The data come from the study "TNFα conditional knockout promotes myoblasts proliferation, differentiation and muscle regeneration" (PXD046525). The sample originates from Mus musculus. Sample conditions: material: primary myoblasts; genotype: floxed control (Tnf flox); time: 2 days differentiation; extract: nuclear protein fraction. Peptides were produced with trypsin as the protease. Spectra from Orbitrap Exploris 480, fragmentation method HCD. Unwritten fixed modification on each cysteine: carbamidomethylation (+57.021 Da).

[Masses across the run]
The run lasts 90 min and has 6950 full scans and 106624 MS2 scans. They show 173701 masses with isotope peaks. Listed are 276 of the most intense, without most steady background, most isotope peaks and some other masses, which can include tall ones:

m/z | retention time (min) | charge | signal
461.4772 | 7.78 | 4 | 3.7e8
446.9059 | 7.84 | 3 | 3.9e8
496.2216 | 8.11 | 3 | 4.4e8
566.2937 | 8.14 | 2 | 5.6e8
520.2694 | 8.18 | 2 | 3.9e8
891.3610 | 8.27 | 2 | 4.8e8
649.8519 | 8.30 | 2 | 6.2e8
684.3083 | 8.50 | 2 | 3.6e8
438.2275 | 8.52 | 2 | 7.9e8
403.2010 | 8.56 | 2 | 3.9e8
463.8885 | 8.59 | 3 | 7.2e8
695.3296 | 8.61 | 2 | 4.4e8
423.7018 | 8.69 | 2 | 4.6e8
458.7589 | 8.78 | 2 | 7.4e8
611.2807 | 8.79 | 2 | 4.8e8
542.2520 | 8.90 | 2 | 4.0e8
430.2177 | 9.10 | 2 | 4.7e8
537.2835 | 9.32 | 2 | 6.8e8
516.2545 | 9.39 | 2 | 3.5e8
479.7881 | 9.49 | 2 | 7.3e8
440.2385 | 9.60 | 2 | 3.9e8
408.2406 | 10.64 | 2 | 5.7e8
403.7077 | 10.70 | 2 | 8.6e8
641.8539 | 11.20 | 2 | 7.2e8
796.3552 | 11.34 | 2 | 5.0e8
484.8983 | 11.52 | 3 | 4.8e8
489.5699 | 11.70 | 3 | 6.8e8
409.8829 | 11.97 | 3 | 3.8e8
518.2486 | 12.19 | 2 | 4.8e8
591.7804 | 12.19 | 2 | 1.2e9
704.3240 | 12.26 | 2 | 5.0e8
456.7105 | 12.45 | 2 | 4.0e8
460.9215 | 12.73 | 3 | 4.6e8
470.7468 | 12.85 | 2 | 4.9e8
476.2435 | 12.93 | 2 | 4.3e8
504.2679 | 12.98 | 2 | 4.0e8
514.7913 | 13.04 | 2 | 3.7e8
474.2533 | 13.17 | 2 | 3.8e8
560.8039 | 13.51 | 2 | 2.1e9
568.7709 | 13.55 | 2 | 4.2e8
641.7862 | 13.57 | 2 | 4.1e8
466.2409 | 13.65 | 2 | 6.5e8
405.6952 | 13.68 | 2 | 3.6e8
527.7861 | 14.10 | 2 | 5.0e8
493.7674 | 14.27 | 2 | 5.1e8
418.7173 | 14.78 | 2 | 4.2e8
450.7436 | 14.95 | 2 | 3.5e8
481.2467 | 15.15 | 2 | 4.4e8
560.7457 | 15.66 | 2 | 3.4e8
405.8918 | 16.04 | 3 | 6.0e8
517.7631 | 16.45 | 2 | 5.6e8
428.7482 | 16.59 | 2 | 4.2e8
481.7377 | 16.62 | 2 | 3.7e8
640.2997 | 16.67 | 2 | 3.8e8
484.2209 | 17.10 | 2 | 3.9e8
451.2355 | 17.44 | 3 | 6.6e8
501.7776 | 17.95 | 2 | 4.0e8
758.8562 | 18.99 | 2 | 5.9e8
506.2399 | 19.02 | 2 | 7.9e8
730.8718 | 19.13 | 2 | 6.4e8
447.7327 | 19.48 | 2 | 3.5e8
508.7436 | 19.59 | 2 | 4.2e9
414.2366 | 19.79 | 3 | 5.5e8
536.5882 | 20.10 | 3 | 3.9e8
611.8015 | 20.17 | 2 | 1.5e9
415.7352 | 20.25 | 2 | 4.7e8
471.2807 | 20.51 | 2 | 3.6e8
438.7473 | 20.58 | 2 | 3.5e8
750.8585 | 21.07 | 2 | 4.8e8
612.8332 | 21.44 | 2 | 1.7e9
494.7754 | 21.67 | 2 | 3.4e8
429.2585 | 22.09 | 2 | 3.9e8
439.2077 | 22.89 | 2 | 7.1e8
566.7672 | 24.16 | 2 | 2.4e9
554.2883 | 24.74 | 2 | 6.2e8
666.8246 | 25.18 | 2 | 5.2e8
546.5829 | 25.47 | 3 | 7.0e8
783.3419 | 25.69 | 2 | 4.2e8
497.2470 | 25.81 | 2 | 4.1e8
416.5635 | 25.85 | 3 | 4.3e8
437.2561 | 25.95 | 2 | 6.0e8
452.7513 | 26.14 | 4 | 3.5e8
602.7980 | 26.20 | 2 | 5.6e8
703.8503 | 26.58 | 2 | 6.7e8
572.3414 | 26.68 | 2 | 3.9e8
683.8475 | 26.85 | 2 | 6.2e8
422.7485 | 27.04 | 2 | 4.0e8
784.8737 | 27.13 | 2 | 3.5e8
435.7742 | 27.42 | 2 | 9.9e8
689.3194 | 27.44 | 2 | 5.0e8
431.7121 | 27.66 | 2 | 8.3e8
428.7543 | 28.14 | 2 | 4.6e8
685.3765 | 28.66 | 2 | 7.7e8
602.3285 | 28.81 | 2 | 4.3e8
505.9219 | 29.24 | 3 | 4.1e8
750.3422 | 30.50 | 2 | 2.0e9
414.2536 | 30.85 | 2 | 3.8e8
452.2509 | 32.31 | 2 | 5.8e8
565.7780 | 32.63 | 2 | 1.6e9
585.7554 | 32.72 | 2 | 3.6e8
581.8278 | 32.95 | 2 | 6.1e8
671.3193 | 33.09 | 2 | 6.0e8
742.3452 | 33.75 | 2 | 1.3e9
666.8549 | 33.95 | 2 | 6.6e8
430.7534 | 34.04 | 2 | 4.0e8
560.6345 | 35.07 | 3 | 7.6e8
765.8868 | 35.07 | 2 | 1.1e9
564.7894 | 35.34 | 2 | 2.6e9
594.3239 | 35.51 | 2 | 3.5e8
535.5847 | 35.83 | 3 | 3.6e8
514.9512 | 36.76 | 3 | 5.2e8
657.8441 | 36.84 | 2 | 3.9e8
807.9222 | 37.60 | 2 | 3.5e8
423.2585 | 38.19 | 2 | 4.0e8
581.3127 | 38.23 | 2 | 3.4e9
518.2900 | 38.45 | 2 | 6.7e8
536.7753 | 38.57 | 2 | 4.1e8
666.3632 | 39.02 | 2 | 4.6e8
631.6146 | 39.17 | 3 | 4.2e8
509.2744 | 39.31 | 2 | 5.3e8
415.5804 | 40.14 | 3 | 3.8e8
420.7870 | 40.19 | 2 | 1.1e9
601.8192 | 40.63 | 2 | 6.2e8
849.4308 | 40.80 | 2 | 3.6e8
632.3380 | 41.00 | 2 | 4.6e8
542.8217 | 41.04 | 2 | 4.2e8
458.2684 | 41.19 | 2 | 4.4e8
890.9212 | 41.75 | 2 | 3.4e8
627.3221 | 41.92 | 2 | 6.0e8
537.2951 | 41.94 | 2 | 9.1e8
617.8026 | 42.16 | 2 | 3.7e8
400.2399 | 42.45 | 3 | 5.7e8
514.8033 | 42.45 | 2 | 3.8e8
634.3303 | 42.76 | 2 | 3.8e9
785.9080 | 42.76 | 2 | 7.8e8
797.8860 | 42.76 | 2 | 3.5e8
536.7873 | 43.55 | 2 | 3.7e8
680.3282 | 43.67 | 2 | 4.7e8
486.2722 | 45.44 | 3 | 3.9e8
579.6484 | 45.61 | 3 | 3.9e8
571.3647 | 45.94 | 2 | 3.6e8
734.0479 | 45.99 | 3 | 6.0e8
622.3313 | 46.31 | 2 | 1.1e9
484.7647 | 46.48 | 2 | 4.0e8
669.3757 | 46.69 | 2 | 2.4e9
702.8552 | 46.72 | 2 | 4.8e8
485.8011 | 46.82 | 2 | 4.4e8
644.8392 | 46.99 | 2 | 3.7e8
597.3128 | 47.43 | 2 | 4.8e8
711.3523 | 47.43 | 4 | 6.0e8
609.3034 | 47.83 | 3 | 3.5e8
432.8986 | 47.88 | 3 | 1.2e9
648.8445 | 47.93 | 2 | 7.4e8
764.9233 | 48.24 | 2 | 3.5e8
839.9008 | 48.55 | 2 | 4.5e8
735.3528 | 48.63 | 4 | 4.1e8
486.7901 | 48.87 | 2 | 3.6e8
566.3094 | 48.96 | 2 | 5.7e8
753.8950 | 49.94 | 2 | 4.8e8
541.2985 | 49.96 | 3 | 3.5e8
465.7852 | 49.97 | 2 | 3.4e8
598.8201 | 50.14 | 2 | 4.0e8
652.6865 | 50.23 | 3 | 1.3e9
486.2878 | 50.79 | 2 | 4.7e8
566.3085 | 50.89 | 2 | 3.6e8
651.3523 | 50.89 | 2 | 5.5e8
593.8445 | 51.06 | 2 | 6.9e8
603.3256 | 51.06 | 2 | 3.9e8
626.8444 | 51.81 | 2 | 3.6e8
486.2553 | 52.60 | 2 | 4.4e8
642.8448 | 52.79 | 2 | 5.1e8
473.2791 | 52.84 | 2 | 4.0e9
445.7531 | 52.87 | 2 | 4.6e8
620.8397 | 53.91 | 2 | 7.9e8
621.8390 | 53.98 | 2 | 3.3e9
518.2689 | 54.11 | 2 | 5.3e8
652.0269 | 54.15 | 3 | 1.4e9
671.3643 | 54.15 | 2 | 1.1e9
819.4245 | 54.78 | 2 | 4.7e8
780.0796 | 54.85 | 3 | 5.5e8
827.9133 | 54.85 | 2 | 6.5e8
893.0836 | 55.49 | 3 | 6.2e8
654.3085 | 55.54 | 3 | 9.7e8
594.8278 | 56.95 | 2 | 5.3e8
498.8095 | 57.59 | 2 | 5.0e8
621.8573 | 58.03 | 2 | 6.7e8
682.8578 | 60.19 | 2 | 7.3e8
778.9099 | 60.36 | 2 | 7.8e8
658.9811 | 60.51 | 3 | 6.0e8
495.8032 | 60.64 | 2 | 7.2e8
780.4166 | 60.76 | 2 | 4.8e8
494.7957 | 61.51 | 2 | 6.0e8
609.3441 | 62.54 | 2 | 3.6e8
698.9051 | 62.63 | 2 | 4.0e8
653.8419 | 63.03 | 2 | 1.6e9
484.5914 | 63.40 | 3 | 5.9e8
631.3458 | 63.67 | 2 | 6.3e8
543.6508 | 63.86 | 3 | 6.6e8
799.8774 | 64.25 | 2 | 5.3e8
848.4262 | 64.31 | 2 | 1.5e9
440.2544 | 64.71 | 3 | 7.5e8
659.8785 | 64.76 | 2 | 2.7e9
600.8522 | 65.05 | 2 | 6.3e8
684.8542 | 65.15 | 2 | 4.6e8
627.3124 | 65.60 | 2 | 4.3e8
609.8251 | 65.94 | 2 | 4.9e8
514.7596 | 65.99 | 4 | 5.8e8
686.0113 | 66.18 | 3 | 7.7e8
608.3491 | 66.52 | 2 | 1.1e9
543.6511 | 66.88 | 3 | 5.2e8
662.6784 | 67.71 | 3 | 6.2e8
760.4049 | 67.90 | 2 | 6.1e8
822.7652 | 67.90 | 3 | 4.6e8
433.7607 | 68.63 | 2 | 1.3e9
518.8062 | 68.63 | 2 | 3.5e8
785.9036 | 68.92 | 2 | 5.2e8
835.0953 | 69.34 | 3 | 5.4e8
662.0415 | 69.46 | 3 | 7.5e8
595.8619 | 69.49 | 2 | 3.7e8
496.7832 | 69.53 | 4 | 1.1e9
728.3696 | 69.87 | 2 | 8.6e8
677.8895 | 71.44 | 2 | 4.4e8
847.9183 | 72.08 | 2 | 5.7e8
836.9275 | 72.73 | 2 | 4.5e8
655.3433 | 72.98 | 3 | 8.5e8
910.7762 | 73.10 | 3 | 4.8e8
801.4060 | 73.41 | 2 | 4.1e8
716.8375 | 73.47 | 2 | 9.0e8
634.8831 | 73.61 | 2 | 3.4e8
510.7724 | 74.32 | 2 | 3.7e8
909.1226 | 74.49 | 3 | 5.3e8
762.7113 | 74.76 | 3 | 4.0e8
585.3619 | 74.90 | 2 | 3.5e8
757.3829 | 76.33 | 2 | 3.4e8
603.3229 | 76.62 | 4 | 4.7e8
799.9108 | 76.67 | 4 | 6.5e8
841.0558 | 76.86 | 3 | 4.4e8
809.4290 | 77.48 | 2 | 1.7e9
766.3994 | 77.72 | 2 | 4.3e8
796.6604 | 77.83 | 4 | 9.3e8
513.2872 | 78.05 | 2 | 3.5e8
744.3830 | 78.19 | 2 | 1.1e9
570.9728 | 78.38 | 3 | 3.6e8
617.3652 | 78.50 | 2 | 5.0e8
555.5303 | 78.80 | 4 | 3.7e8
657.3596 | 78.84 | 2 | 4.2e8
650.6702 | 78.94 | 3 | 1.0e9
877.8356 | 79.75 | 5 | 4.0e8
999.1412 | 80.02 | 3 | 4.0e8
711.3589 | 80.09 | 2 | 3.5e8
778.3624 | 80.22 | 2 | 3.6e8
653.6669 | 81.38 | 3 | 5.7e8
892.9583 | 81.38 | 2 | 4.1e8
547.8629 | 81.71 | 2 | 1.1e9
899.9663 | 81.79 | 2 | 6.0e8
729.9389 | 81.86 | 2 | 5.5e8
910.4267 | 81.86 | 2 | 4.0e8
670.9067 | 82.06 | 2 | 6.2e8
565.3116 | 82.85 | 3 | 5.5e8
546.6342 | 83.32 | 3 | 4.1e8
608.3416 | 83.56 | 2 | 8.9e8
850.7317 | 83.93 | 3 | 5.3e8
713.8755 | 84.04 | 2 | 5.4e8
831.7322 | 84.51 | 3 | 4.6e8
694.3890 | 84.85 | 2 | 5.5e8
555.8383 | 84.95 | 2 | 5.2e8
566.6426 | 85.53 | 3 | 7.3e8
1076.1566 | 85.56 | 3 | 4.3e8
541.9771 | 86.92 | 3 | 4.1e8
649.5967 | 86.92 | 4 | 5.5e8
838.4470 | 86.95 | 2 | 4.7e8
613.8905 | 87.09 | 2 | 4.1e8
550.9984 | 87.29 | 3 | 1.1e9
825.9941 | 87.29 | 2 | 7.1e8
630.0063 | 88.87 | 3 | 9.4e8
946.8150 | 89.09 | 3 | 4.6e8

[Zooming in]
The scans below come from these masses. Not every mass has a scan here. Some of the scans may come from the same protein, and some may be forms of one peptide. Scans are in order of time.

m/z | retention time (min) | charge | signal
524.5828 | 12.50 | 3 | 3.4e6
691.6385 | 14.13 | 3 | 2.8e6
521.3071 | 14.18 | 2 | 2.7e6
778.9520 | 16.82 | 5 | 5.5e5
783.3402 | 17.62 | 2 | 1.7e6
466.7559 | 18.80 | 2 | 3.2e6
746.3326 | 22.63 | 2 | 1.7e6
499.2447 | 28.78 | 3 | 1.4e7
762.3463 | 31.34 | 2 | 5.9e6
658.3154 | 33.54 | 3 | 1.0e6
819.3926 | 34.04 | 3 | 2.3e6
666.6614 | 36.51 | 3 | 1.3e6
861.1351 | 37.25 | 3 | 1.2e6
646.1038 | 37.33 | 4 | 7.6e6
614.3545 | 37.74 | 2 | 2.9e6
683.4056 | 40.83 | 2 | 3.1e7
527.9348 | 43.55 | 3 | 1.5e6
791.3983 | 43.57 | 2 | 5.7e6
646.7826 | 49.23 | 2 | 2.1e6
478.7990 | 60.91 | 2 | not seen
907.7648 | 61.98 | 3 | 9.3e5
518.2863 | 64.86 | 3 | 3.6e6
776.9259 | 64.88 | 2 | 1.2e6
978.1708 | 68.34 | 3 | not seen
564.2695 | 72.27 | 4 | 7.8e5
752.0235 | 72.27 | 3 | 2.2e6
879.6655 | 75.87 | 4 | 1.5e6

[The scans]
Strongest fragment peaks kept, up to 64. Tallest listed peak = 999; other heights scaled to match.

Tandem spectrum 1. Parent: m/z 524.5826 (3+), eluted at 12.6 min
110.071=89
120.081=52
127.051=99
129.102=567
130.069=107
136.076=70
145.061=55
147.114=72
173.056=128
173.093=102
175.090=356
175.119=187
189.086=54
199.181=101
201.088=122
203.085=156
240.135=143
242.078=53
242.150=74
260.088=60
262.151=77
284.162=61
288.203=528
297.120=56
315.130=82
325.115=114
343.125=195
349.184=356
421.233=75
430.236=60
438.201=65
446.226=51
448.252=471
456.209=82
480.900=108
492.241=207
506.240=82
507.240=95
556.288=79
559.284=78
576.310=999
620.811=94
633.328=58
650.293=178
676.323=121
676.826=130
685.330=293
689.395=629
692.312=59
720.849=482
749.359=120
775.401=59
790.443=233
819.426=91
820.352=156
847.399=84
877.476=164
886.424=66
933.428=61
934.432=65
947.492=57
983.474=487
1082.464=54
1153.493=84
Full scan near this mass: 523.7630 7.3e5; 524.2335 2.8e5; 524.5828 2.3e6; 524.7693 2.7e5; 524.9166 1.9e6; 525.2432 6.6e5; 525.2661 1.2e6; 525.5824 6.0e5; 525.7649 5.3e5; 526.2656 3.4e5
Ranking: {"MAEEKPHVCSDLR": "99%"}
Explained peaks: y2 = 288.203 | y8 = 983.474 | y12(2+) = 720.849 | a2 = 175.090 | y11(2+) = 685.330 | y8(2+) = 492.241 | y1 = 175.119 | y5 = 650.293 | b2 = 203.085 | y11-H2O(2+) 13C = 676.826 | y11-H2O(2+) = 676.323 | y6 = 749.359 | y12(3+) = 480.900 | y10(2+) = 620.811 | imm H = 110.071 | y9(2+) = 556.288 | y7 = 886.424
Probable co-eluting peptide: GDSTLQVSSR (2+), giving b2 = 173.056 | b3 = 260.088 | y2 = 262.151 | y3 = 349.184 | y4 = 448.252 | y5 = 576.310 | y6 = 689.395 | y7 = 790.443 | y8 = 877.476

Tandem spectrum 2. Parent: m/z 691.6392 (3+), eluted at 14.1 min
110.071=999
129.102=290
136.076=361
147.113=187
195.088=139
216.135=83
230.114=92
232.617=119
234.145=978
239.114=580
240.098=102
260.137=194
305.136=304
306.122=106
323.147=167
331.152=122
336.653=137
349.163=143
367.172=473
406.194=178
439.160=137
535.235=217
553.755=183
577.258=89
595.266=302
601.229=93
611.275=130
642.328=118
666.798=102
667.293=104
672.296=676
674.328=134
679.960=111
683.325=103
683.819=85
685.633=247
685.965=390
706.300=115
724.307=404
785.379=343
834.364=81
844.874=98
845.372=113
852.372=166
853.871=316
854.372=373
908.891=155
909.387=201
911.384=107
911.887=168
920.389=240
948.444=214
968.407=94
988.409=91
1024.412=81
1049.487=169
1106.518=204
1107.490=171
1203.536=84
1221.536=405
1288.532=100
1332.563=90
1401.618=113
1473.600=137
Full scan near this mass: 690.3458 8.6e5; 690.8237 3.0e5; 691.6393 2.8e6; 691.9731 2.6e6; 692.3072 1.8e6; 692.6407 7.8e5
Ranking: {"HTQPMEQN[Deamidated]GTYLHEGDSK": "99%"}
Explained peaks: imm H = 110.071 | y2 = 234.145 | y6 = 672.296 | b2 = 239.114 | b3 = 367.172 | y11 = 1221.536 | b6 = 724.307 | precursor-NH3(3+) = 685.965 | b15-NH3(2+) = 854.372 | imm Y = 136.076 | y7 = 785.379 | y15(2+) = 853.871 | b5 = 595.266 | y1-H2O = 129.102 | precursor-H2O(3+) = 685.633 | b16(2+) = 920.389 | y5 = 535.235 | y8 = 948.444 | y10 = 1106.518 | y16-NH3(2+) = 909.387 | y1 = 147.113 | y10(2+) = 553.755 | y4 = 406.194 | y9 = 1049.487 | b16-NH3(2+) = 911.887 | b7 = 852.372 | y16-H2O(2+) = 908.891 | b3-H2O = 349.163 | y4-NH3(2+) = 195.088 | internal HEGD = 439.160 | y6(2+) = 336.653 | y11(2+) = 611.275 | b4(2+) = 232.617 | b6-H2O = 706.300 | y15-NH3(2+) = 845.372 | b12 = 1401.618 | b16-H2O(2+) = 911.384 | y12-NH3(2+) = 666.798 | b11 = 1288.532 | y15-H2O(2+) = 844.874 | y17(2+) = 968.407 | internal PMEQN[Deamidated] = 601.229 | internal TQ = 230.114 | y12-NH3 = 1332.563 | b5-H2O = 577.258 | y11-H2O = 1203.536 | y2-H2O = 216.135 | b14(2+) = 834.364 | b9 = 1024.412

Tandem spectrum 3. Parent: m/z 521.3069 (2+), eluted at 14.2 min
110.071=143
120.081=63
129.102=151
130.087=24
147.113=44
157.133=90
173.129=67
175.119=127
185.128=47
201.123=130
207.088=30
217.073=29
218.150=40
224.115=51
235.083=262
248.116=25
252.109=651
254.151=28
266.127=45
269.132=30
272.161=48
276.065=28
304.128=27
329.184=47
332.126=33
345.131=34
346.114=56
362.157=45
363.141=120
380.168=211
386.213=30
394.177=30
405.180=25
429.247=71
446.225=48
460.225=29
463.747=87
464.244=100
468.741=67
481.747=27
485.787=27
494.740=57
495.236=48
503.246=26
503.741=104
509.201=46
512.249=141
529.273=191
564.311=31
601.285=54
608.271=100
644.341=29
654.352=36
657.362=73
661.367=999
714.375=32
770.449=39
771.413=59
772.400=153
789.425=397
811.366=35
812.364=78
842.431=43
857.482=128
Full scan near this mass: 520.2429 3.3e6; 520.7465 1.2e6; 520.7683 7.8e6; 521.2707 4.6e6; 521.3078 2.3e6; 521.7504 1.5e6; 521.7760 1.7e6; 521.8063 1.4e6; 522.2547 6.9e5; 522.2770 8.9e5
Ranking: {"ALSLKPQER": "95%"}
Explained peaks: y4 = 529.273 | y4-NH3 = 512.249 | y7 = 857.482 | y1 = 175.119 | a2 = 157.133 | y5 = 657.362 | y7(2+) = 429.247 | b3 = 272.161 | b2 = 185.128 | y5(2+) = 329.184 | y6 = 770.449 | b3-H2O = 254.151 | y8(2+) = 485.787

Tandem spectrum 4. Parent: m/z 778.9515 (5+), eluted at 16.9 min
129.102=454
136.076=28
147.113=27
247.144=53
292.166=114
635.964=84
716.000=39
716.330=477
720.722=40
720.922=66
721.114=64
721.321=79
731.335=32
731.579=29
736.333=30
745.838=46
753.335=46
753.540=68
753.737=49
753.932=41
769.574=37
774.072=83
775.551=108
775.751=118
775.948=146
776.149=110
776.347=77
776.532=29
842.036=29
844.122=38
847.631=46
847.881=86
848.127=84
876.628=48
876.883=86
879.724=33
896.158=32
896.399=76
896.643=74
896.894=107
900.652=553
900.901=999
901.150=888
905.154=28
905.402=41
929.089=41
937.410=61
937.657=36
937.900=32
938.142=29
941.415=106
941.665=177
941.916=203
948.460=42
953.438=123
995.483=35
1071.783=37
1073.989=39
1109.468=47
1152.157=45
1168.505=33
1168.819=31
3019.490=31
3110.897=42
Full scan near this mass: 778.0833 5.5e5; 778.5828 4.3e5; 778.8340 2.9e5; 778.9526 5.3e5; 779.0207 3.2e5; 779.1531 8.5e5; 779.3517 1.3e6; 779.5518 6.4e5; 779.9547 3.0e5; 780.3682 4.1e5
Ranking: unidentified

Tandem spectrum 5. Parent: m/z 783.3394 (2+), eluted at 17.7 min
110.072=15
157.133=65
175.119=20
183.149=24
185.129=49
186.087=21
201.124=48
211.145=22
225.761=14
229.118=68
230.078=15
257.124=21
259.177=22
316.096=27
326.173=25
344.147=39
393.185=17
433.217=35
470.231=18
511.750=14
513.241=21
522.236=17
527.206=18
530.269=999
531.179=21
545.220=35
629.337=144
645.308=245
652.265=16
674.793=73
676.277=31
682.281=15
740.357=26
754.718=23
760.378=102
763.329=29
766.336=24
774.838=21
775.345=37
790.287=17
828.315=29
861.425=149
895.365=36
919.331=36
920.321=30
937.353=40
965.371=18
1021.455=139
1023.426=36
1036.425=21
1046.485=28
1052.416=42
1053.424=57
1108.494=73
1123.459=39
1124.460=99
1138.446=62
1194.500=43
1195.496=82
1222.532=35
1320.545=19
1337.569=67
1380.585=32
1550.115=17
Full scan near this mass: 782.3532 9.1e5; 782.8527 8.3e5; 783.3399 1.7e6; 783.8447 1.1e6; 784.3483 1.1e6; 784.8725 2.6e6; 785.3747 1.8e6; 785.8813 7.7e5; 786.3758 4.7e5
Ranking: {"VEDNSCTMVPGGGSR": "99%"}
Explained peaks: y6 = 530.269 | y9 = 861.425 | y7 = 629.337 | y10 = 1021.455 | y8 = 760.378 | y11 = 1108.494 | b2 = 229.118 | y13 = 1337.569 | a2 = 201.124 | b3 = 344.147 | b8-H2O = 919.331 | y12 = 1222.532 | y5 = 433.217 | b5 = 545.220 | b8-NH3 = 920.321 | y6-NH3 = 513.241 | y1 = 175.119 | y13-NH3 = 1320.545 | b5-H2O = 527.206 | internal DN = 230.078
Probable co-eluting peptide: ALGQAASDSSGPEDMK (2+), giving b2 = 185.129 | y7 = 763.329 | y10 = 1052.416 | y11 = 1123.459 | y12 = 1194.500

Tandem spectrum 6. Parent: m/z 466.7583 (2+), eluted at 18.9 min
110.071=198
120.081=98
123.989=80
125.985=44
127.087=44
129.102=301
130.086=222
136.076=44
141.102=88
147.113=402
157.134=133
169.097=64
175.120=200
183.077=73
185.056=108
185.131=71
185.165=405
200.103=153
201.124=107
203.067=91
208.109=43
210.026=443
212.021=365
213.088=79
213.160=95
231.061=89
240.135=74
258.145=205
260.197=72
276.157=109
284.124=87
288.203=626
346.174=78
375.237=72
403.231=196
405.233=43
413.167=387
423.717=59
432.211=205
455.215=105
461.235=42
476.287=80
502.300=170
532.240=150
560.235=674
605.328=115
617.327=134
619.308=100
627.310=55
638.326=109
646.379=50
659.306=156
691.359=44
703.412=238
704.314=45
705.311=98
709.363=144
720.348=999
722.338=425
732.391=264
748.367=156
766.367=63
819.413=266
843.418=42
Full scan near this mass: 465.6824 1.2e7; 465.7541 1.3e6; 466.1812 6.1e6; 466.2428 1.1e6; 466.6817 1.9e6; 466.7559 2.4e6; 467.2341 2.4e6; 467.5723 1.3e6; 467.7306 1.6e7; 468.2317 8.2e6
Ranking: {"LVDETSIR": "99%"}
Explained peaks: y6 = 720.348 | y2 = 288.203 | a2 = 185.165 | y7 = 819.413 | y1 = 175.120 | y5 = 605.328 | b2 = 213.160 | y4 = 476.287 | y3 = 375.237 | b6-H2O = 627.310

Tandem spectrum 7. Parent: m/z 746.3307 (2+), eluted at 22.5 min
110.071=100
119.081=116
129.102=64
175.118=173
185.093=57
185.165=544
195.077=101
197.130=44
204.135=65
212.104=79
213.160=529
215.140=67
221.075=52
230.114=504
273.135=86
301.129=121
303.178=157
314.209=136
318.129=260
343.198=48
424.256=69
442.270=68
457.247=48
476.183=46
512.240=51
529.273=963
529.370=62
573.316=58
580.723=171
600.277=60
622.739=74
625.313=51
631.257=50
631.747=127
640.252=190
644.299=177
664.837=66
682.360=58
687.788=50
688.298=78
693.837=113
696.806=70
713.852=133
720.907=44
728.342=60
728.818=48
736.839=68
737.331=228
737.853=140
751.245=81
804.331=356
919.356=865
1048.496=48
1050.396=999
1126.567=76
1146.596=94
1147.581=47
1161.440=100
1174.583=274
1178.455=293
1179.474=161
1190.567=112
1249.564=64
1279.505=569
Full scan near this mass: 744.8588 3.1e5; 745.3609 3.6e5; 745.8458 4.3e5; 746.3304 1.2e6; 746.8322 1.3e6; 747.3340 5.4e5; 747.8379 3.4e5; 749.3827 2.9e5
Ranking: {"VLTQMDCDPEQR": "99%"}
Explained peaks: y8 = 1050.396 | y4 = 529.273 | y7 = 919.356 | y10 = 1279.505 | a2 = 185.165 | b2 = 213.160 | internal TQ = 230.114 | y6 = 804.331 | y9 = 1178.455 | precursor-H2O(2+) = 737.331 | y10(2+) = 640.252 | y5 = 644.299 | y1 = 175.118 | y9-H2O(2+) = 580.723 | y2 = 303.178 | b3 = 314.209 | y10-NH3(2+) = 631.747 | y9-NH3 = 1161.440 | internal TQ-H2O = 212.104 | y11(2+) = 696.806 | b4-H2O = 424.256 | b4 = 442.270 | internal LT = 215.140 | y4-NH3 = 512.240 | y10-H2O(2+) = 631.257 | y11-H2O(2+) = 687.788 | internal LTQ = 343.198 | internal TQMD = 476.183 | internal LT-H2O = 197.130

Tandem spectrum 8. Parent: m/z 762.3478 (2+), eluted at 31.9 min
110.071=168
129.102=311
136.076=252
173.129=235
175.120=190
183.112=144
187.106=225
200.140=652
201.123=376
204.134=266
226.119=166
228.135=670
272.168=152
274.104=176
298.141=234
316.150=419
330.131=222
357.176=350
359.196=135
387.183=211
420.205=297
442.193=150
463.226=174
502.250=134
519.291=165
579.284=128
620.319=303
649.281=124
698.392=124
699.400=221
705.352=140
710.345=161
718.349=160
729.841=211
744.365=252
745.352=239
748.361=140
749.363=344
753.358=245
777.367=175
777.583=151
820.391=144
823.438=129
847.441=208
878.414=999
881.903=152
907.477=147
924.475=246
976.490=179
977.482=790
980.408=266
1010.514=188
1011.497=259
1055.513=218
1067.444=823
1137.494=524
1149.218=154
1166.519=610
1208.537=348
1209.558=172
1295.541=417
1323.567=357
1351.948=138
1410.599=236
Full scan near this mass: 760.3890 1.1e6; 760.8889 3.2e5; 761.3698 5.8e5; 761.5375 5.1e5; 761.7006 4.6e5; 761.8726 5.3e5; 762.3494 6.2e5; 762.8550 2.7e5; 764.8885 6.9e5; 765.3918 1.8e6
Ranking: {"LSDACVEESISEGK": "99%"}
Explained peaks: y8 = 878.414 | y9 = 977.482 | y10 = 1137.494 | b3 = 316.150 | b2 = 201.123 | y12 = 1323.567 | y11 = 1208.537 | y7 = 749.363 | y1-H2O = 129.102 | y6 = 620.319 | y4 = 420.205 | y2 = 204.134 | y13 = 1410.599 | a2 = 173.129 | b3-H2O = 298.141 | y2-NH3 = 187.106 | b4 = 387.183 | internal SDA = 274.104 | b2-H2O = 183.112

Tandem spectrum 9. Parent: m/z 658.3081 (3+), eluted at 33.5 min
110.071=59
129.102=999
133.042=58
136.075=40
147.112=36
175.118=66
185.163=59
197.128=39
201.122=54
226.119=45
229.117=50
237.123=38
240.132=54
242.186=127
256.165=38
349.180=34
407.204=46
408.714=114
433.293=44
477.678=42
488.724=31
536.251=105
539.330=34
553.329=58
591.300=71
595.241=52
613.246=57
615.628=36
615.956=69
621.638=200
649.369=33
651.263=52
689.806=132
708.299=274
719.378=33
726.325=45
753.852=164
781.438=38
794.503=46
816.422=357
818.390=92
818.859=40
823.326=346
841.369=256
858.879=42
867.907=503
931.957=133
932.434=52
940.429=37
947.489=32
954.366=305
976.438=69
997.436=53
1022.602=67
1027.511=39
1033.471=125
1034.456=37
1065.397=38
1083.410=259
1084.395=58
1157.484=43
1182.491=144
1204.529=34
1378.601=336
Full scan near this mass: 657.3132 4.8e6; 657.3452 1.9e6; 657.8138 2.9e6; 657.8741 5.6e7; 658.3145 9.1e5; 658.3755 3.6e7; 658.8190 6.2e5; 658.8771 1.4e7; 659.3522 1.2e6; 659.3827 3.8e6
Ranking: {"HTSADTLDVGCPQLESSR": "99%"}
Explained peaks: y16(2+) = 867.907 | y7 = 816.422 | b8 = 841.369 | y9 = 1033.471 | y7(2+) = 408.714 | y5 = 591.300 | y8 = 976.438 | y1 = 175.118 | imm H = 110.071 | imm C(cam) = 133.042 | b6 = 613.246 | b10 = 997.436 | b6-H2O = 595.241 | b7 = 726.325 | b11 = 1157.484 | y16-H2O(2+) = 858.879 | b9 = 940.429 | y3 = 349.180 | y6 = 719.378 | y8(2+) = 488.724

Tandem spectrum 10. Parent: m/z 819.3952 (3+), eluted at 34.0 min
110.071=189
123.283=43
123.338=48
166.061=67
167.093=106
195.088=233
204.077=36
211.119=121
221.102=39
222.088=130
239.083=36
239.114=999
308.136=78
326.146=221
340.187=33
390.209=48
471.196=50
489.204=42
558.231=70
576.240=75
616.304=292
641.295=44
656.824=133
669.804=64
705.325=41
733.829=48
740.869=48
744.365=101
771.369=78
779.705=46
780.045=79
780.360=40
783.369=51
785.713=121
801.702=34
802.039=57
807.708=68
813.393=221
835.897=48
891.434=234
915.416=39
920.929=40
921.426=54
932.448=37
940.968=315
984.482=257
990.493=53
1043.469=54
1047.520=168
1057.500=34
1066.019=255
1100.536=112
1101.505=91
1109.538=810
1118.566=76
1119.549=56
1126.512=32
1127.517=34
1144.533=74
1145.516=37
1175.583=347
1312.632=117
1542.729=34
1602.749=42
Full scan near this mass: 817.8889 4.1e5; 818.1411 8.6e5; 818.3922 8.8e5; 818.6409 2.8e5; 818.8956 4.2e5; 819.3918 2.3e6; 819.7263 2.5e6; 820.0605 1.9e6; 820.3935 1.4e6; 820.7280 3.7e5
Ranking: {"THSYSPLETQHGAGVFQPESAGR": "99%"}
Explained peaks: b2 = 239.114 | y21(2+) = 1109.538 | y12 = 1175.583 | y18(2+) = 940.968 | y6 = 616.304 | y19(2+) = 984.482 | y20(2+) = 1066.019 | y8 = 891.434 | internal HG = 195.088 | precursor-H2O(3+) = 813.393 | b3 = 326.146 | imm H = 110.071 | y10 = 1047.520 | y13(2+) = 656.824 | a2 = 211.119 | y22(3+) = 785.713 | y13 = 1312.632 | y11-H2O = 1100.536 | internal HG-CO = 167.093 | y7 = 744.365 | y15(2+) = 771.369 | b3-H2O = 308.136 | y11 = 1118.566 | b5 = 576.240 | b10 = 1144.533 | b5-H2O = 558.231 | b12(2+) = 669.804 | b17(2+) 13C = 921.426 | y9 = 990.493 | b15(2+) = 783.369 | b4-H2O = 471.196 | y4 = 390.209 | b14(2+) = 733.829 | y16(2+) = 835.897 | b11(2+) = 641.295 | b4 = 489.204 | b13(2+) = 705.325 | b17(2+) = 920.929 | b2-H2O = 221.102 | b8 = 915.416 | y18-NH3(2+) = 932.448 | y20-NH3(2+) = 1057.500 | b10-NH3 = 1127.517 | internal PLE = 340.187 | b10-H2O = 1126.512

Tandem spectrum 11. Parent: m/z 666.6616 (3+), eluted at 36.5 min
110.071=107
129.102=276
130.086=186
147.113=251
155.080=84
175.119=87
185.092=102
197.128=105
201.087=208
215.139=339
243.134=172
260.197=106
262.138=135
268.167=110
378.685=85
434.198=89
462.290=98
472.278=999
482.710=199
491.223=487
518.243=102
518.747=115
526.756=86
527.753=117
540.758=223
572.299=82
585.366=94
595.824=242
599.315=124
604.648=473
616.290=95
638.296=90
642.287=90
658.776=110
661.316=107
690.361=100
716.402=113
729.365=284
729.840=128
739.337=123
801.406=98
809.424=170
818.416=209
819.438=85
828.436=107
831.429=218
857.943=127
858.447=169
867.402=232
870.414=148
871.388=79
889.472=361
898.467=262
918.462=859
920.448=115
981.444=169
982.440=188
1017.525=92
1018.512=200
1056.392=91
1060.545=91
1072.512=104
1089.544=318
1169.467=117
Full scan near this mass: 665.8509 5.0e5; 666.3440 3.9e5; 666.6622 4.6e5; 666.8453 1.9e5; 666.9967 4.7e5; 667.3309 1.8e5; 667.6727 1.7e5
Ranking: {"KEHGGETQNVSDMIPLDK": "99%"}
Explained peaks: y4 = 472.278 | y8 = 918.462 | b9(2+) = 491.223 | y1-H2O = 129.102 | y1 = 147.113 | b8 = 867.402 | b10(2+) = 540.758 | y7 = 831.429 | b9-NH3(2+) = 482.710 | b9 13C = 982.440 | y1-NH3 = 130.086 | b9 = 981.444 | y2 = 262.138 | b7 = 739.337 | y6 = 716.402 | imm H = 110.071 | y5 = 585.366 | y9 = 1017.525 | b6 = 638.296 | b8(2+) = 434.198

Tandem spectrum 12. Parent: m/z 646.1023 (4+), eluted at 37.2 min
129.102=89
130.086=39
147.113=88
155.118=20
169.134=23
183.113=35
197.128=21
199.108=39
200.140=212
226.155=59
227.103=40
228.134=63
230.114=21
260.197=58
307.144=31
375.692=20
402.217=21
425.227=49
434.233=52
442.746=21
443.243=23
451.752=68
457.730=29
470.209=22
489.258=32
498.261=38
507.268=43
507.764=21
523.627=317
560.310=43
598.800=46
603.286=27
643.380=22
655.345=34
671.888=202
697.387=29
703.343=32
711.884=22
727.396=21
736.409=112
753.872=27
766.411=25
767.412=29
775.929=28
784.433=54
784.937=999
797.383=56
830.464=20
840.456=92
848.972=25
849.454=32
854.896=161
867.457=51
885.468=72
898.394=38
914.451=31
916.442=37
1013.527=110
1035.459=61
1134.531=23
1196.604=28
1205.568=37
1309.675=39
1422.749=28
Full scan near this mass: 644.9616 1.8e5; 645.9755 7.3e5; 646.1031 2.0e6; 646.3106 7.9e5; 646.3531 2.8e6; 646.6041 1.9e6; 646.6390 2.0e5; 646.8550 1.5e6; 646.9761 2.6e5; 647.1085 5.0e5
Ranking: {"VPKPTSSSTQPEGSVLRPESGSILK": "90%"}
Explained peaks: y15(2+) = 784.937 | y15(3+) = 523.627 | y13(2+) = 671.888 | y14(2+) = 736.409 | b10 = 1013.527 | y16-NH3(2+) = 840.456 | y1-H2O = 129.102 | y1 = 147.113 | b9 = 885.468 | internal PK = 226.155 | y2 = 260.197 | b9-H2O(2+) = 434.233 | b9-H2O = 867.457 | b10(2+) = 507.268 | internal PE = 227.103 | y1-NH3 = 130.086 | internal PT = 199.108 | b10-H2O(2+) = 498.261 | b7 = 697.387 | y15-H2O(2+) = 775.929 | y16(2+) = 848.972 | b8-H2O = 766.411 | a2 = 169.134 | y12(2+) = 643.380 | internal TQ = 230.114 | b2 = 197.128 | y8 = 830.464
Probable co-eluting peptide: NLDSTTVAVHGEEIYCK (3+), giving b2 = 228.134 | y2 = 307.144 | y3 = 470.209 | y7 = 898.394 | y8 = 1035.459 | y9 = 1134.531 | y10 = 1205.568

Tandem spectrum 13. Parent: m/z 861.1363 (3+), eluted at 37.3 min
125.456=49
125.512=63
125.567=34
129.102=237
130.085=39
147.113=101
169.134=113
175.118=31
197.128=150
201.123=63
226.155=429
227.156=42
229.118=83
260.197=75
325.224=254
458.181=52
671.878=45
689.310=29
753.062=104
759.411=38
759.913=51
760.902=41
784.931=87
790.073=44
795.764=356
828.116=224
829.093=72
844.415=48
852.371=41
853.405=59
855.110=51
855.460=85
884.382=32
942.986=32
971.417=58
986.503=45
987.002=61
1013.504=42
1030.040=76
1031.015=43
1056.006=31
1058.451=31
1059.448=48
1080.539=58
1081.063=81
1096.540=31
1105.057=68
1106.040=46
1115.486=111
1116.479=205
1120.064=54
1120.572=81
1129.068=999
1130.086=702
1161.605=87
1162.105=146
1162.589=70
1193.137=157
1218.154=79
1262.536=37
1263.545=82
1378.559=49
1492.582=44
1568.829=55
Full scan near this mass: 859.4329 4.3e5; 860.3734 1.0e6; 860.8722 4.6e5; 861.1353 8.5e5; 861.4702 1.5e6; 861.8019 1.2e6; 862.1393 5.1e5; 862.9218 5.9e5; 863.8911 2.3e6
The same neutral mass as scan 12, at another charge and at about the same time. Recurring here: that scan's b2, y1, y2, y13(2+) and y15(2+).
Ranking: {"VPKPTSSSTQPEGSVLRPESGSILK": "90%"}
Explained peaks: y22(2+) = 1129.068 | y23(3+) = 795.764 | b3 = 325.224 | y1-H2O = 129.102 | y23(2+) = 1193.137 | b2 = 197.128 | b23(2+) 13C = 1162.105 | a2 = 169.134 | y22(3+) = 753.062 | y1 = 147.113 | b23(2+) = 1161.605 | y15(2+) = 784.931 | precursor-NH3(3+) = 855.460 | y22-NH3(2+) = 1120.572 | b24(2+) = 1218.154 | y20(2+) = 1030.040 | y2 = 260.197 | b22(2+) = 1105.057 | y19(2+) 13C = 987.002 | y21(2+) = 1080.539 | y22-H2O(2+) = 1120.064 | y19(2+) = 986.503 | y13(2+) = 671.878 | y1-NH3 = 130.085 | b22-NH3(2+) = 1096.540

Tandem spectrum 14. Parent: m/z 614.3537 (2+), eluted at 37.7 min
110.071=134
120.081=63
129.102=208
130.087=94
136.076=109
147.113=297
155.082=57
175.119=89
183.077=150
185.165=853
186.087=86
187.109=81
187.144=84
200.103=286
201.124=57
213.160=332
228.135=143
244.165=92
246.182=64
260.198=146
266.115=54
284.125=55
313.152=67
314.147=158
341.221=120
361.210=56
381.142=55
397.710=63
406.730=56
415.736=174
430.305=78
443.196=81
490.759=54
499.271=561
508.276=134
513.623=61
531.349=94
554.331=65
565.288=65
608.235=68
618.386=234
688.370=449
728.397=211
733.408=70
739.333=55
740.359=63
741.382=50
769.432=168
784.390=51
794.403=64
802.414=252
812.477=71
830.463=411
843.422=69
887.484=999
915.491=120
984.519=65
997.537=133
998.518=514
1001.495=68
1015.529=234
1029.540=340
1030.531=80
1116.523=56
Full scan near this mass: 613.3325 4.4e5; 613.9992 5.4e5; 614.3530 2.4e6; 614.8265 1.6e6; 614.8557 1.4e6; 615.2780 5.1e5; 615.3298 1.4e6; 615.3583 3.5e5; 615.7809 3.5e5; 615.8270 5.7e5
Ranking: {"LVQGPDSTGILK": "99%"}
Explained peaks: y9 = 887.484 | a2 = 185.165 | y10-H2O(2+) = 499.271 | y10-NH3 = 998.518 | y8 = 830.463 | b2 = 213.160 | y1 = 147.113 | y6 = 618.386 | y1-H2O = 129.102 | y8(2+) = 415.736 | y2 = 260.198 | internal VQ = 228.135 | y10(2+) = 508.276 | y10-H2O = 997.537 | b3 = 341.221 | y1-NH3 = 130.087 | y5 = 531.349 | internal QG = 186.087 | y4 = 430.305 | y7 = 733.408 | internal GP = 155.082 | y8-H2O(2+) = 406.730
Probable co-eluting peptide: AQNLNPMVDVK (2+), giving b2 = 200.103 | y2 = 246.182 | b3 = 314.147 | y3 = 361.210 | y6 = 688.370 | y7 = 802.414 | y9 = 1029.540

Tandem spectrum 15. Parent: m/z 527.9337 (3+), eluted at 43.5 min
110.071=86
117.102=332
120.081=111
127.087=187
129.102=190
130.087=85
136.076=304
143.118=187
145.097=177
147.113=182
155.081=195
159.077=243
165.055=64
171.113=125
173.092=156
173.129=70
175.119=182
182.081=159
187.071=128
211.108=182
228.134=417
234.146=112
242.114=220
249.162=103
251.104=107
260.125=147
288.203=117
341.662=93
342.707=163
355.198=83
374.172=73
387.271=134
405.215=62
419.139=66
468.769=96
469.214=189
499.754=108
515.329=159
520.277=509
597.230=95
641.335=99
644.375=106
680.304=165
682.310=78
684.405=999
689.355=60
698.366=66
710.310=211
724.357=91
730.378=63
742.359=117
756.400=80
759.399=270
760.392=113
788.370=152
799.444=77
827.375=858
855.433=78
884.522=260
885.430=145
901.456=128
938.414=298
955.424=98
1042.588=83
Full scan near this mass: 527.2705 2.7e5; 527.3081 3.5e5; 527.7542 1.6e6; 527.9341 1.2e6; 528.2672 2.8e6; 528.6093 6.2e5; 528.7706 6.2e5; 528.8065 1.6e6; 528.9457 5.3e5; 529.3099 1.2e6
Ranking: {"DAESHGLIDEQVLR": "99%"}
Explained peaks: b9 = 938.414 | y6 = 759.399 | a2 = 159.077 | b7 = 710.310 | y1 = 175.119 | y4 = 515.329 | y3 = 387.271 | b2 = 187.071 | y2 = 288.203 | y5 = 644.375 | b6 = 597.230 | imm H = 110.071 | y9 = 1042.588 | a7 = 682.310 | y12(2+) = 698.366 | y12-H2O(2+) = 689.355

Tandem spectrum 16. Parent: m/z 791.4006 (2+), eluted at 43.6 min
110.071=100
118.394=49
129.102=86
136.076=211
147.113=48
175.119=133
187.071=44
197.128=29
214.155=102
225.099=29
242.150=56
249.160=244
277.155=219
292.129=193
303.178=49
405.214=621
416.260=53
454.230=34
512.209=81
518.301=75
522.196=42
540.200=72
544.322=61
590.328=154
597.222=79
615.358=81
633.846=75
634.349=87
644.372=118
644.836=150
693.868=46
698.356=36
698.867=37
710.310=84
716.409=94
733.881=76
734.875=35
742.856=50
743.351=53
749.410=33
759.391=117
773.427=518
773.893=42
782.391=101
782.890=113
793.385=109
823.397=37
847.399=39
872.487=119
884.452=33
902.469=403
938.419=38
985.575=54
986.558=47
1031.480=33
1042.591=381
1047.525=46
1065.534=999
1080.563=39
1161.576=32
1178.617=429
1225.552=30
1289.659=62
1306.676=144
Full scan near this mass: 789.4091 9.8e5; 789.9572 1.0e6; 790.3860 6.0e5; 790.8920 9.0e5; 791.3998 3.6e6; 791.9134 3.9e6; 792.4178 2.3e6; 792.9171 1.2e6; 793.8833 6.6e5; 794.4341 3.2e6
Same neutral mass as scan 15, at another charge and at about the same time. Shared peaks include that scan's b6, b7, b9, y1, y5, y6, y9 and y12(2+).
Ranking: {"DAESHGLIDEQVLR": "99%"}
Explained peaks: y9 = 1042.591 | y10(2+) = 590.328 | y1 = 175.119 | y7 = 872.487 | y5 = 644.372 | y6 = 759.391 | precursor-NH3(2+) = 782.890 | precursor-H2O(2+) = 782.391 | imm H = 110.071 | y11(2+) 13C = 634.349 | b7 = 710.310 | a5 = 512.209 | b6 = 597.222 | y13(2+) = 733.881 | y11(2+) = 633.846 | b5 = 540.200 | y8 = 985.575 | b2 = 187.071 | b5-H2O = 522.196 | b9 = 938.419 | b8 = 823.397 | y12(2+) = 698.356

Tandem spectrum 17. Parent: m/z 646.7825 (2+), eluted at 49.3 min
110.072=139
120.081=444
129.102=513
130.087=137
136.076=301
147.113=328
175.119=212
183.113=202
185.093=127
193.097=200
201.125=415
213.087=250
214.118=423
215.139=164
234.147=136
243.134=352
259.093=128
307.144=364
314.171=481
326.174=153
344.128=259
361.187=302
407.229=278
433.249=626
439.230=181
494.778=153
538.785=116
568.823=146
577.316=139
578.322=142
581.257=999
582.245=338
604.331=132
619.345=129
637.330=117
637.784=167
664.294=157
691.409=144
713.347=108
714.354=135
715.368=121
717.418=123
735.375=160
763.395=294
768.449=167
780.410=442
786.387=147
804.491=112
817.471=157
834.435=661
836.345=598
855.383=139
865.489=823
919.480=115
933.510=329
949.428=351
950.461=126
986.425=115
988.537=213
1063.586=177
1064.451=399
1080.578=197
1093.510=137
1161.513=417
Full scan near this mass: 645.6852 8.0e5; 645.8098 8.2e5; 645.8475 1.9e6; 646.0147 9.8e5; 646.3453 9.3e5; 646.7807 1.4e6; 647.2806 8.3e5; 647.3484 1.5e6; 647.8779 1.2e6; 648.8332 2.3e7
Ranking: {"MPDLGDLEDCK": "99%"}
Explained peaks: y10(2+) = 581.257 | y7 = 836.345 | y1-H2O = 129.102 | y10 = 1161.513 | y9 = 1064.451 | y2 = 307.144 | y8 = 949.428 | y1 = 147.113 | b3 = 344.128 | y5 = 664.294 | y1-NH3 = 130.087

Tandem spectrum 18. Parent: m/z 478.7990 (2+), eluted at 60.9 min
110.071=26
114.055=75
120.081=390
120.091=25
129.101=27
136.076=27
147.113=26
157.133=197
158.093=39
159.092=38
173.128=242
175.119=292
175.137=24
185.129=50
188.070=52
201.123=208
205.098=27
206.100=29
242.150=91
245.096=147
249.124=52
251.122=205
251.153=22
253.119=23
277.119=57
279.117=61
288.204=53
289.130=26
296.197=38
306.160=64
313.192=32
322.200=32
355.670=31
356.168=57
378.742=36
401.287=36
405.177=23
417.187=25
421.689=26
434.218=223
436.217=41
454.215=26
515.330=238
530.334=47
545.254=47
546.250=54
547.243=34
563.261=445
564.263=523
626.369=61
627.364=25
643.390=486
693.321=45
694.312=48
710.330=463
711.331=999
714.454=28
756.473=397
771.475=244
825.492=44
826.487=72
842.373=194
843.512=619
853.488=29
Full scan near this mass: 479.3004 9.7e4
Ranking: {"ISIQNLIR": "99%"}
Explained peaks: y7 = 843.512 | y5 = 643.390 | y6 = 756.473 | y1 = 175.119 | a2 = 173.128 | y4 = 515.330 | b2 = 201.123 | y7-NH3 = 826.487 | y5-NH3 = 626.369 | y2 = 288.204 | y7-H2O = 825.492 | y1-NH3 = 158.093 | b3-H2O = 296.197 | y6(2+) = 378.742 | y3 = 401.287 | y5(2+) = 322.200

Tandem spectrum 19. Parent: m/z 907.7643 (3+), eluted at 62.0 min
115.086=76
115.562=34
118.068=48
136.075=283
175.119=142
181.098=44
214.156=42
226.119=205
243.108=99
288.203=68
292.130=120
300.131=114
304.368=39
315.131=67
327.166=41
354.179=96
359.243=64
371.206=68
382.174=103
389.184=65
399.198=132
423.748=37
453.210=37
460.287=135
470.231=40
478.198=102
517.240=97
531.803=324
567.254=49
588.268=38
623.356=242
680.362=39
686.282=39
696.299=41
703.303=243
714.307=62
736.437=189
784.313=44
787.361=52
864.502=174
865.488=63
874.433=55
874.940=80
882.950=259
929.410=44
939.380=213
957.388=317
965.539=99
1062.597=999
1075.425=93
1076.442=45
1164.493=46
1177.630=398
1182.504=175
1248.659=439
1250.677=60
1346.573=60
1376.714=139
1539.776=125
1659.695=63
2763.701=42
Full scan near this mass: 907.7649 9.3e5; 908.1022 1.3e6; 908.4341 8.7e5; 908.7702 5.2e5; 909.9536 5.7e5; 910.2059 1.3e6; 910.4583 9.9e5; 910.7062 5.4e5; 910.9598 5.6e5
Ranking: {"GGQGVADEGGEPQYQADPTQLYTAIR": "99%"}
Explained peaks: y9 = 1062.597 | y11 = 1248.659 | y10 = 1177.630 | y9(2+) = 531.803 | b11 = 957.388 | imm Y = 136.075 | y15(2+) = 882.950 | internal PQYQAD = 703.303 | y5 = 623.356 | b11-H2O = 939.380 | internal PQ = 226.119 | y6 = 736.437 | b13 = 1182.504 | y7 = 864.502 | y1 = 175.119 | y12 = 1376.714 | y4 = 460.287 | b5 = 399.198 | y13 = 1539.776 | internal QY = 292.130 | b4 = 300.131 | b5-NH3 = 382.174 | internal YQAD = 478.198 | y8 = 965.539 | b3 = 243.108 | internal PQYQ = 517.240 | y15-NH3(2+) 13C = 874.940 | y2 = 288.203 | a5 = 371.206 | internal QAD = 315.131 | internal PQY = 389.184 | y3 = 359.243 | b17 = 1659.695 | b8 = 714.307 | y15-NH3(2+) = 874.433 | b7-H2O = 567.254 | b13-H2O = 1164.493 | internal PTQ = 327.166 | b8-H2O = 696.299 | b6 = 470.231 | y12-NH3(2+) = 680.362 | b6-NH3 = 453.210 | y7-H2O(2+) = 423.748

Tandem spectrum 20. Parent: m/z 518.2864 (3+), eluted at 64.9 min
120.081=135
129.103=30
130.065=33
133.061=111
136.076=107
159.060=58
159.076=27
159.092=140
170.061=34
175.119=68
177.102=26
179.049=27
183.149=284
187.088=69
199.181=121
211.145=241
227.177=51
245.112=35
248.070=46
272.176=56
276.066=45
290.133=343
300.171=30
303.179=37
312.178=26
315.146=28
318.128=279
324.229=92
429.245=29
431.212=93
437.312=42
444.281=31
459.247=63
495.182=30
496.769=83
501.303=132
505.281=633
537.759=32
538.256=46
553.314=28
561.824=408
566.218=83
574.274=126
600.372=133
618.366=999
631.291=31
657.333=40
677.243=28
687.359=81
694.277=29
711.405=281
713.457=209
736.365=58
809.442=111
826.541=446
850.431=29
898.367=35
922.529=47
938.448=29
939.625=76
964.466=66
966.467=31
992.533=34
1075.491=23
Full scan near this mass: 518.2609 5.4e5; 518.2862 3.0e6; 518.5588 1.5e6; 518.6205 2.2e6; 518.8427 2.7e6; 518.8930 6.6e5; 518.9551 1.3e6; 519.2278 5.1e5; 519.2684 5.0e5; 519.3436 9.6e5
Ranking: {"MWLLPVRPQEAGR": "99%"}
Explained peaks: y11(2+) = 618.366 | y9(2+) = 505.281 | y10(2+) = 561.824 | a2 = 290.133 | internal LP-CO = 183.149 | y12(2+) = 711.405 | b2 = 318.128 | internal LP = 211.145 | imm W = 159.092 | internal LL-CO = 199.181 | b3 = 431.212 | internal LLP = 324.229 | y9-NH3(2+) = 496.769 | y1 = 175.119 | internal WL-CO = 272.176 | internal LL = 227.177 | y6 = 657.333 | y3 = 303.179 | y9-NH3 = 992.533 | internal WL = 300.171 | y10-NH3(2+) = 553.314
Probable co-eluting peptide: ITDVIIGFQACCR (3+), giving y3 = 495.182 | y4 = 566.218 | y5 = 694.277 | y7 = 898.367

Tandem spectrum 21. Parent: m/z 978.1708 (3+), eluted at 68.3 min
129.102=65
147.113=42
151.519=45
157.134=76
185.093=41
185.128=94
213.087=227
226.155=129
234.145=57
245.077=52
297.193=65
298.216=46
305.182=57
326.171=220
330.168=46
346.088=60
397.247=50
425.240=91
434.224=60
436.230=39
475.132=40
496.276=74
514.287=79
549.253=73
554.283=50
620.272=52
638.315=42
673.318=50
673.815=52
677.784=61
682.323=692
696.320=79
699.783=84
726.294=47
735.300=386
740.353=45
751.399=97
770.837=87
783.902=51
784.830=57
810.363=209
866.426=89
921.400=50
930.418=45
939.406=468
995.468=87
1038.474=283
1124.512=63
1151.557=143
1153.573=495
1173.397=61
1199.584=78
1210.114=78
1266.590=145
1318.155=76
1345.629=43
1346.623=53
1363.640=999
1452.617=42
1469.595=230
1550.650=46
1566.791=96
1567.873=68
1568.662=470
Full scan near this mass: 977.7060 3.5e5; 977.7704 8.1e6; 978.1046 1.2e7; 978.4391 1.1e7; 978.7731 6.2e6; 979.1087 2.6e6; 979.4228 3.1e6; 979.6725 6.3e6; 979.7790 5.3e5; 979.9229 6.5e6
Ranking: {"AILSELPNEVSNVPSHGISPISNSSEVR": "60%"}
Explained peaks: y22(2+) = 1153.573 | y15 = 1566.791 | b2 = 185.128 | b5 = 514.287 | y23(2+) = 1210.114 | y25(2+) = 1318.155 | a2 = 157.134 | b5-H2O = 496.276 | y15(2+) = 783.902 | b3 = 298.216
Probable co-eluting peptide: APKPEDIDEEDDDVPDLVENFDEASK (3+), giving y1 = 147.113 | y2 = 234.145 | b3 = 297.193 | y3 = 305.182 | y4 = 434.224 | y5 = 549.253 | b6 = 638.315 | y6 = 696.320 | b7 = 751.399 | y7 = 810.363 | b8 = 866.426 | y8 = 939.406 | b9 = 995.468 | y9 = 1038.474 | b10 = 1124.512 | y10 = 1151.557 | y11 = 1266.590 | y12 = 1363.640 | b13 = 1469.595 | b14 = 1568.662

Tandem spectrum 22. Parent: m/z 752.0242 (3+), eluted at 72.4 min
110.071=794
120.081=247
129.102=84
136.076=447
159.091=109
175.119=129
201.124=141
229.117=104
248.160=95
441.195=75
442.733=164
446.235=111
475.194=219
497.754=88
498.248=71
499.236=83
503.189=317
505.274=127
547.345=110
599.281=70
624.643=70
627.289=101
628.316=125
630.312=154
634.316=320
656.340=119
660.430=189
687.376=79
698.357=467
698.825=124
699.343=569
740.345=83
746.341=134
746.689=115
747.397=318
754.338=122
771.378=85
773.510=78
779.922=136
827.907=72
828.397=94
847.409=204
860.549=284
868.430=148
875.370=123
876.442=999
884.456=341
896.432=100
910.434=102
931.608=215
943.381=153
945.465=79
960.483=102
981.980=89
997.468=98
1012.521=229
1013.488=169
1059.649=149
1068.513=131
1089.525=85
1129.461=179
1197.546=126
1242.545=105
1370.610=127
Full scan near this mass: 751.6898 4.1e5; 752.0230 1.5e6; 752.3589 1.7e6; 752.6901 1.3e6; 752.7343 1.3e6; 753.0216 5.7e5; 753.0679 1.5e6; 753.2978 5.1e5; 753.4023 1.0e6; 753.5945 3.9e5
Ranking: {"DSYHPLDDWIQHIETTQR": "99%"}
Explained peaks: y14(2+) = 876.442 | imm H = 110.071 | imm Y = 136.076 | y7 = 884.456 | y5 = 634.316 | y6 = 747.397 | b4 = 503.189 | y8 = 1012.521 | a4 = 475.194 | b9 = 1129.461 | y7(2+) = 442.733 | y15(3+) = 630.312 | b8 = 943.381 | internal LD-CO = 201.124 | precursor-NH3(3+) = 746.341 | y1 = 175.119 | y4 = 505.274 | b11 = 1370.610 | b12(2+) = 754.338 | y10(2+) = 656.340 | imm W = 159.091 | b10 = 1242.545 | internal LD = 229.117 | y8-H2O(2+) = 497.754 | y12(2+) = 771.378 | internal PLDD = 441.195 | y13(2+) = 827.907 | y8-NH3(2+) = 498.248

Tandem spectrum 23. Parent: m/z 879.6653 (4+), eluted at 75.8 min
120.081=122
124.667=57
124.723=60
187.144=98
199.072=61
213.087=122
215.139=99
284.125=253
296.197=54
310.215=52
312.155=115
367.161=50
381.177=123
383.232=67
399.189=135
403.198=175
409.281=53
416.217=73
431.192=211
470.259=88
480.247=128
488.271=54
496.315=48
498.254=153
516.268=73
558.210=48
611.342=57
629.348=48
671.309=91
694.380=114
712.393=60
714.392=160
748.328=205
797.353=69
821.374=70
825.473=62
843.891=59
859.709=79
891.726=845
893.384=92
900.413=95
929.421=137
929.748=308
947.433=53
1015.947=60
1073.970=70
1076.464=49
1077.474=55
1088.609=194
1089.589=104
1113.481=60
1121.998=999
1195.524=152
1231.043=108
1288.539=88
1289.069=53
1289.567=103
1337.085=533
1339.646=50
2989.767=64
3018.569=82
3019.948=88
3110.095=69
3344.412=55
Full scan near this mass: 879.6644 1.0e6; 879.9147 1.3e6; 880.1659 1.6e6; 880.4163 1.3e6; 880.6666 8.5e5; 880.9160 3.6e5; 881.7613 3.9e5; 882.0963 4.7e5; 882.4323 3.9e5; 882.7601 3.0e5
Ranking: {"ESLSVLTIPDAFPDCALSEEKHECSAAAAGPDK": "90%"}
Explained peaks: y21(2+) = 1121.998 | y25(3+) = 891.726 | y25(2+) = 1337.085 | y26(3+) 13C = 929.748 | internal PDA = 284.125 | internal PDAF = 431.192 | y21(3+) = 748.328 | b5-H2O = 498.254 | y22(2+) = 1195.524 | y26(3+) = 929.421 | b4-H2O = 399.189 | imm F = 120.081 | internal PD = 213.087 | b3-H2O = 312.155 | y23(2+) = 1231.043 | internal LT = 215.139 | internal LT-CO = 187.144 | y17(2+) = 900.413 | y13(2+) = 671.309 | y24(2+) = 1288.539 | y4 = 416.217 | b5 = 516.268 | y22(3+) = 797.353 | b8-H2O = 825.473 | b2-H2O = 199.072 | y19(2+) = 1015.947 | b7-H2O = 712.393 | y21-NH3(2+) = 1113.481 | b6-H2O = 611.342 | y11 13C = 1077.474 | a5 = 488.271 | y10 = 947.433 | y11 = 1076.464 | b6 = 629.348

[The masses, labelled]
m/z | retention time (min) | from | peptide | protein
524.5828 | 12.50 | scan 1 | MAEEKPHVCSDLR | Dst
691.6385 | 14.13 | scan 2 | HTQPMEQN[Deamidated]GTYLHEGDSK | Dst
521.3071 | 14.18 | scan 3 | ALSLKPQER | Dst
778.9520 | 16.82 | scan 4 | unknown | -
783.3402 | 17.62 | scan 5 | VEDNSCTMVPGGGSR | Dst
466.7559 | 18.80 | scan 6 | LVDETSIR | Dst
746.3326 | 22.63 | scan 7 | VLTQMDCDPEQR | Dst
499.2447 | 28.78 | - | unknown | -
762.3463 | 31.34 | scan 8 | LSDACVEESISEGK | Dst
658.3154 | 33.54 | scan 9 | HTSADTLDVGCPQLESSR | Dst
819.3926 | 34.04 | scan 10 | THSYSPLETQHGAGVFQPESAGR | Dst
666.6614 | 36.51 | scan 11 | KEHGGETQNVSDMIPLDK | Dst
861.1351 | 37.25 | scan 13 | VPKPTSSSTQPEGSVLRPESGSILK | Dst
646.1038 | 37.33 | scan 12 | VPKPTSSSTQPEGSVLRPESGSILK | Dst
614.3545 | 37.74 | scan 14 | LVQGPDSTGILK | Dst
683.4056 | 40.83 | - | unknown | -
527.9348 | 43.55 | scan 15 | DAESHGLIDEQVLR | Dst
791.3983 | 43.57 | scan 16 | DAESHGLIDEQVLR | Dst
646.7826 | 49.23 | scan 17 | MPDLGDLEDCK | Dst
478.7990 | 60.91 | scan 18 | ISIQNLIR | Dst
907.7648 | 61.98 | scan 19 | GGQGVADEGGEPQYQADPTQLYTAIR | Dst
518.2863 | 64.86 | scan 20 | MWLLPVRPQEAGR | Dst
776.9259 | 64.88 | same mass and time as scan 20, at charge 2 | MWLLPVRPQEAGR | Dst
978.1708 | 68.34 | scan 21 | AILSELPNEVSNVPSHGISPISNSSEVR (uncertain) | Dst, if the peptide is right
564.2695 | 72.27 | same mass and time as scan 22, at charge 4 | DSYHPLDDWIQHIETTQR | Dst
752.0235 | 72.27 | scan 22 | DSYHPLDDWIQHIETTQR | Dst
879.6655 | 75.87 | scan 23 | ESLSVLTIPDAFPDCALSEEKHECSAAAAGPDK | Dst

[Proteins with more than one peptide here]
- Scans 1, 2, 3, 5, 6, 7, 8, 9, 10, 11, 12, 13, 14, 15, 16, 17, 18, 19, 20, 22 and 23: 19 peptides of Dystonin (Dst, Q91ZU6). These scans cover residues 1296-1313, 1607-1620, 1733-1745, 1934-1944, 2036-2068, 2127-2151, 2321-2335, 2583-2649, 2698-2709, 2771-2778, 2975-2988, 3032-3049, 3063-3071, 3111-3118, 3182-3193, 3236-3248 and 3726-3743 of its 7393 residues. Scan 21 may belong here too.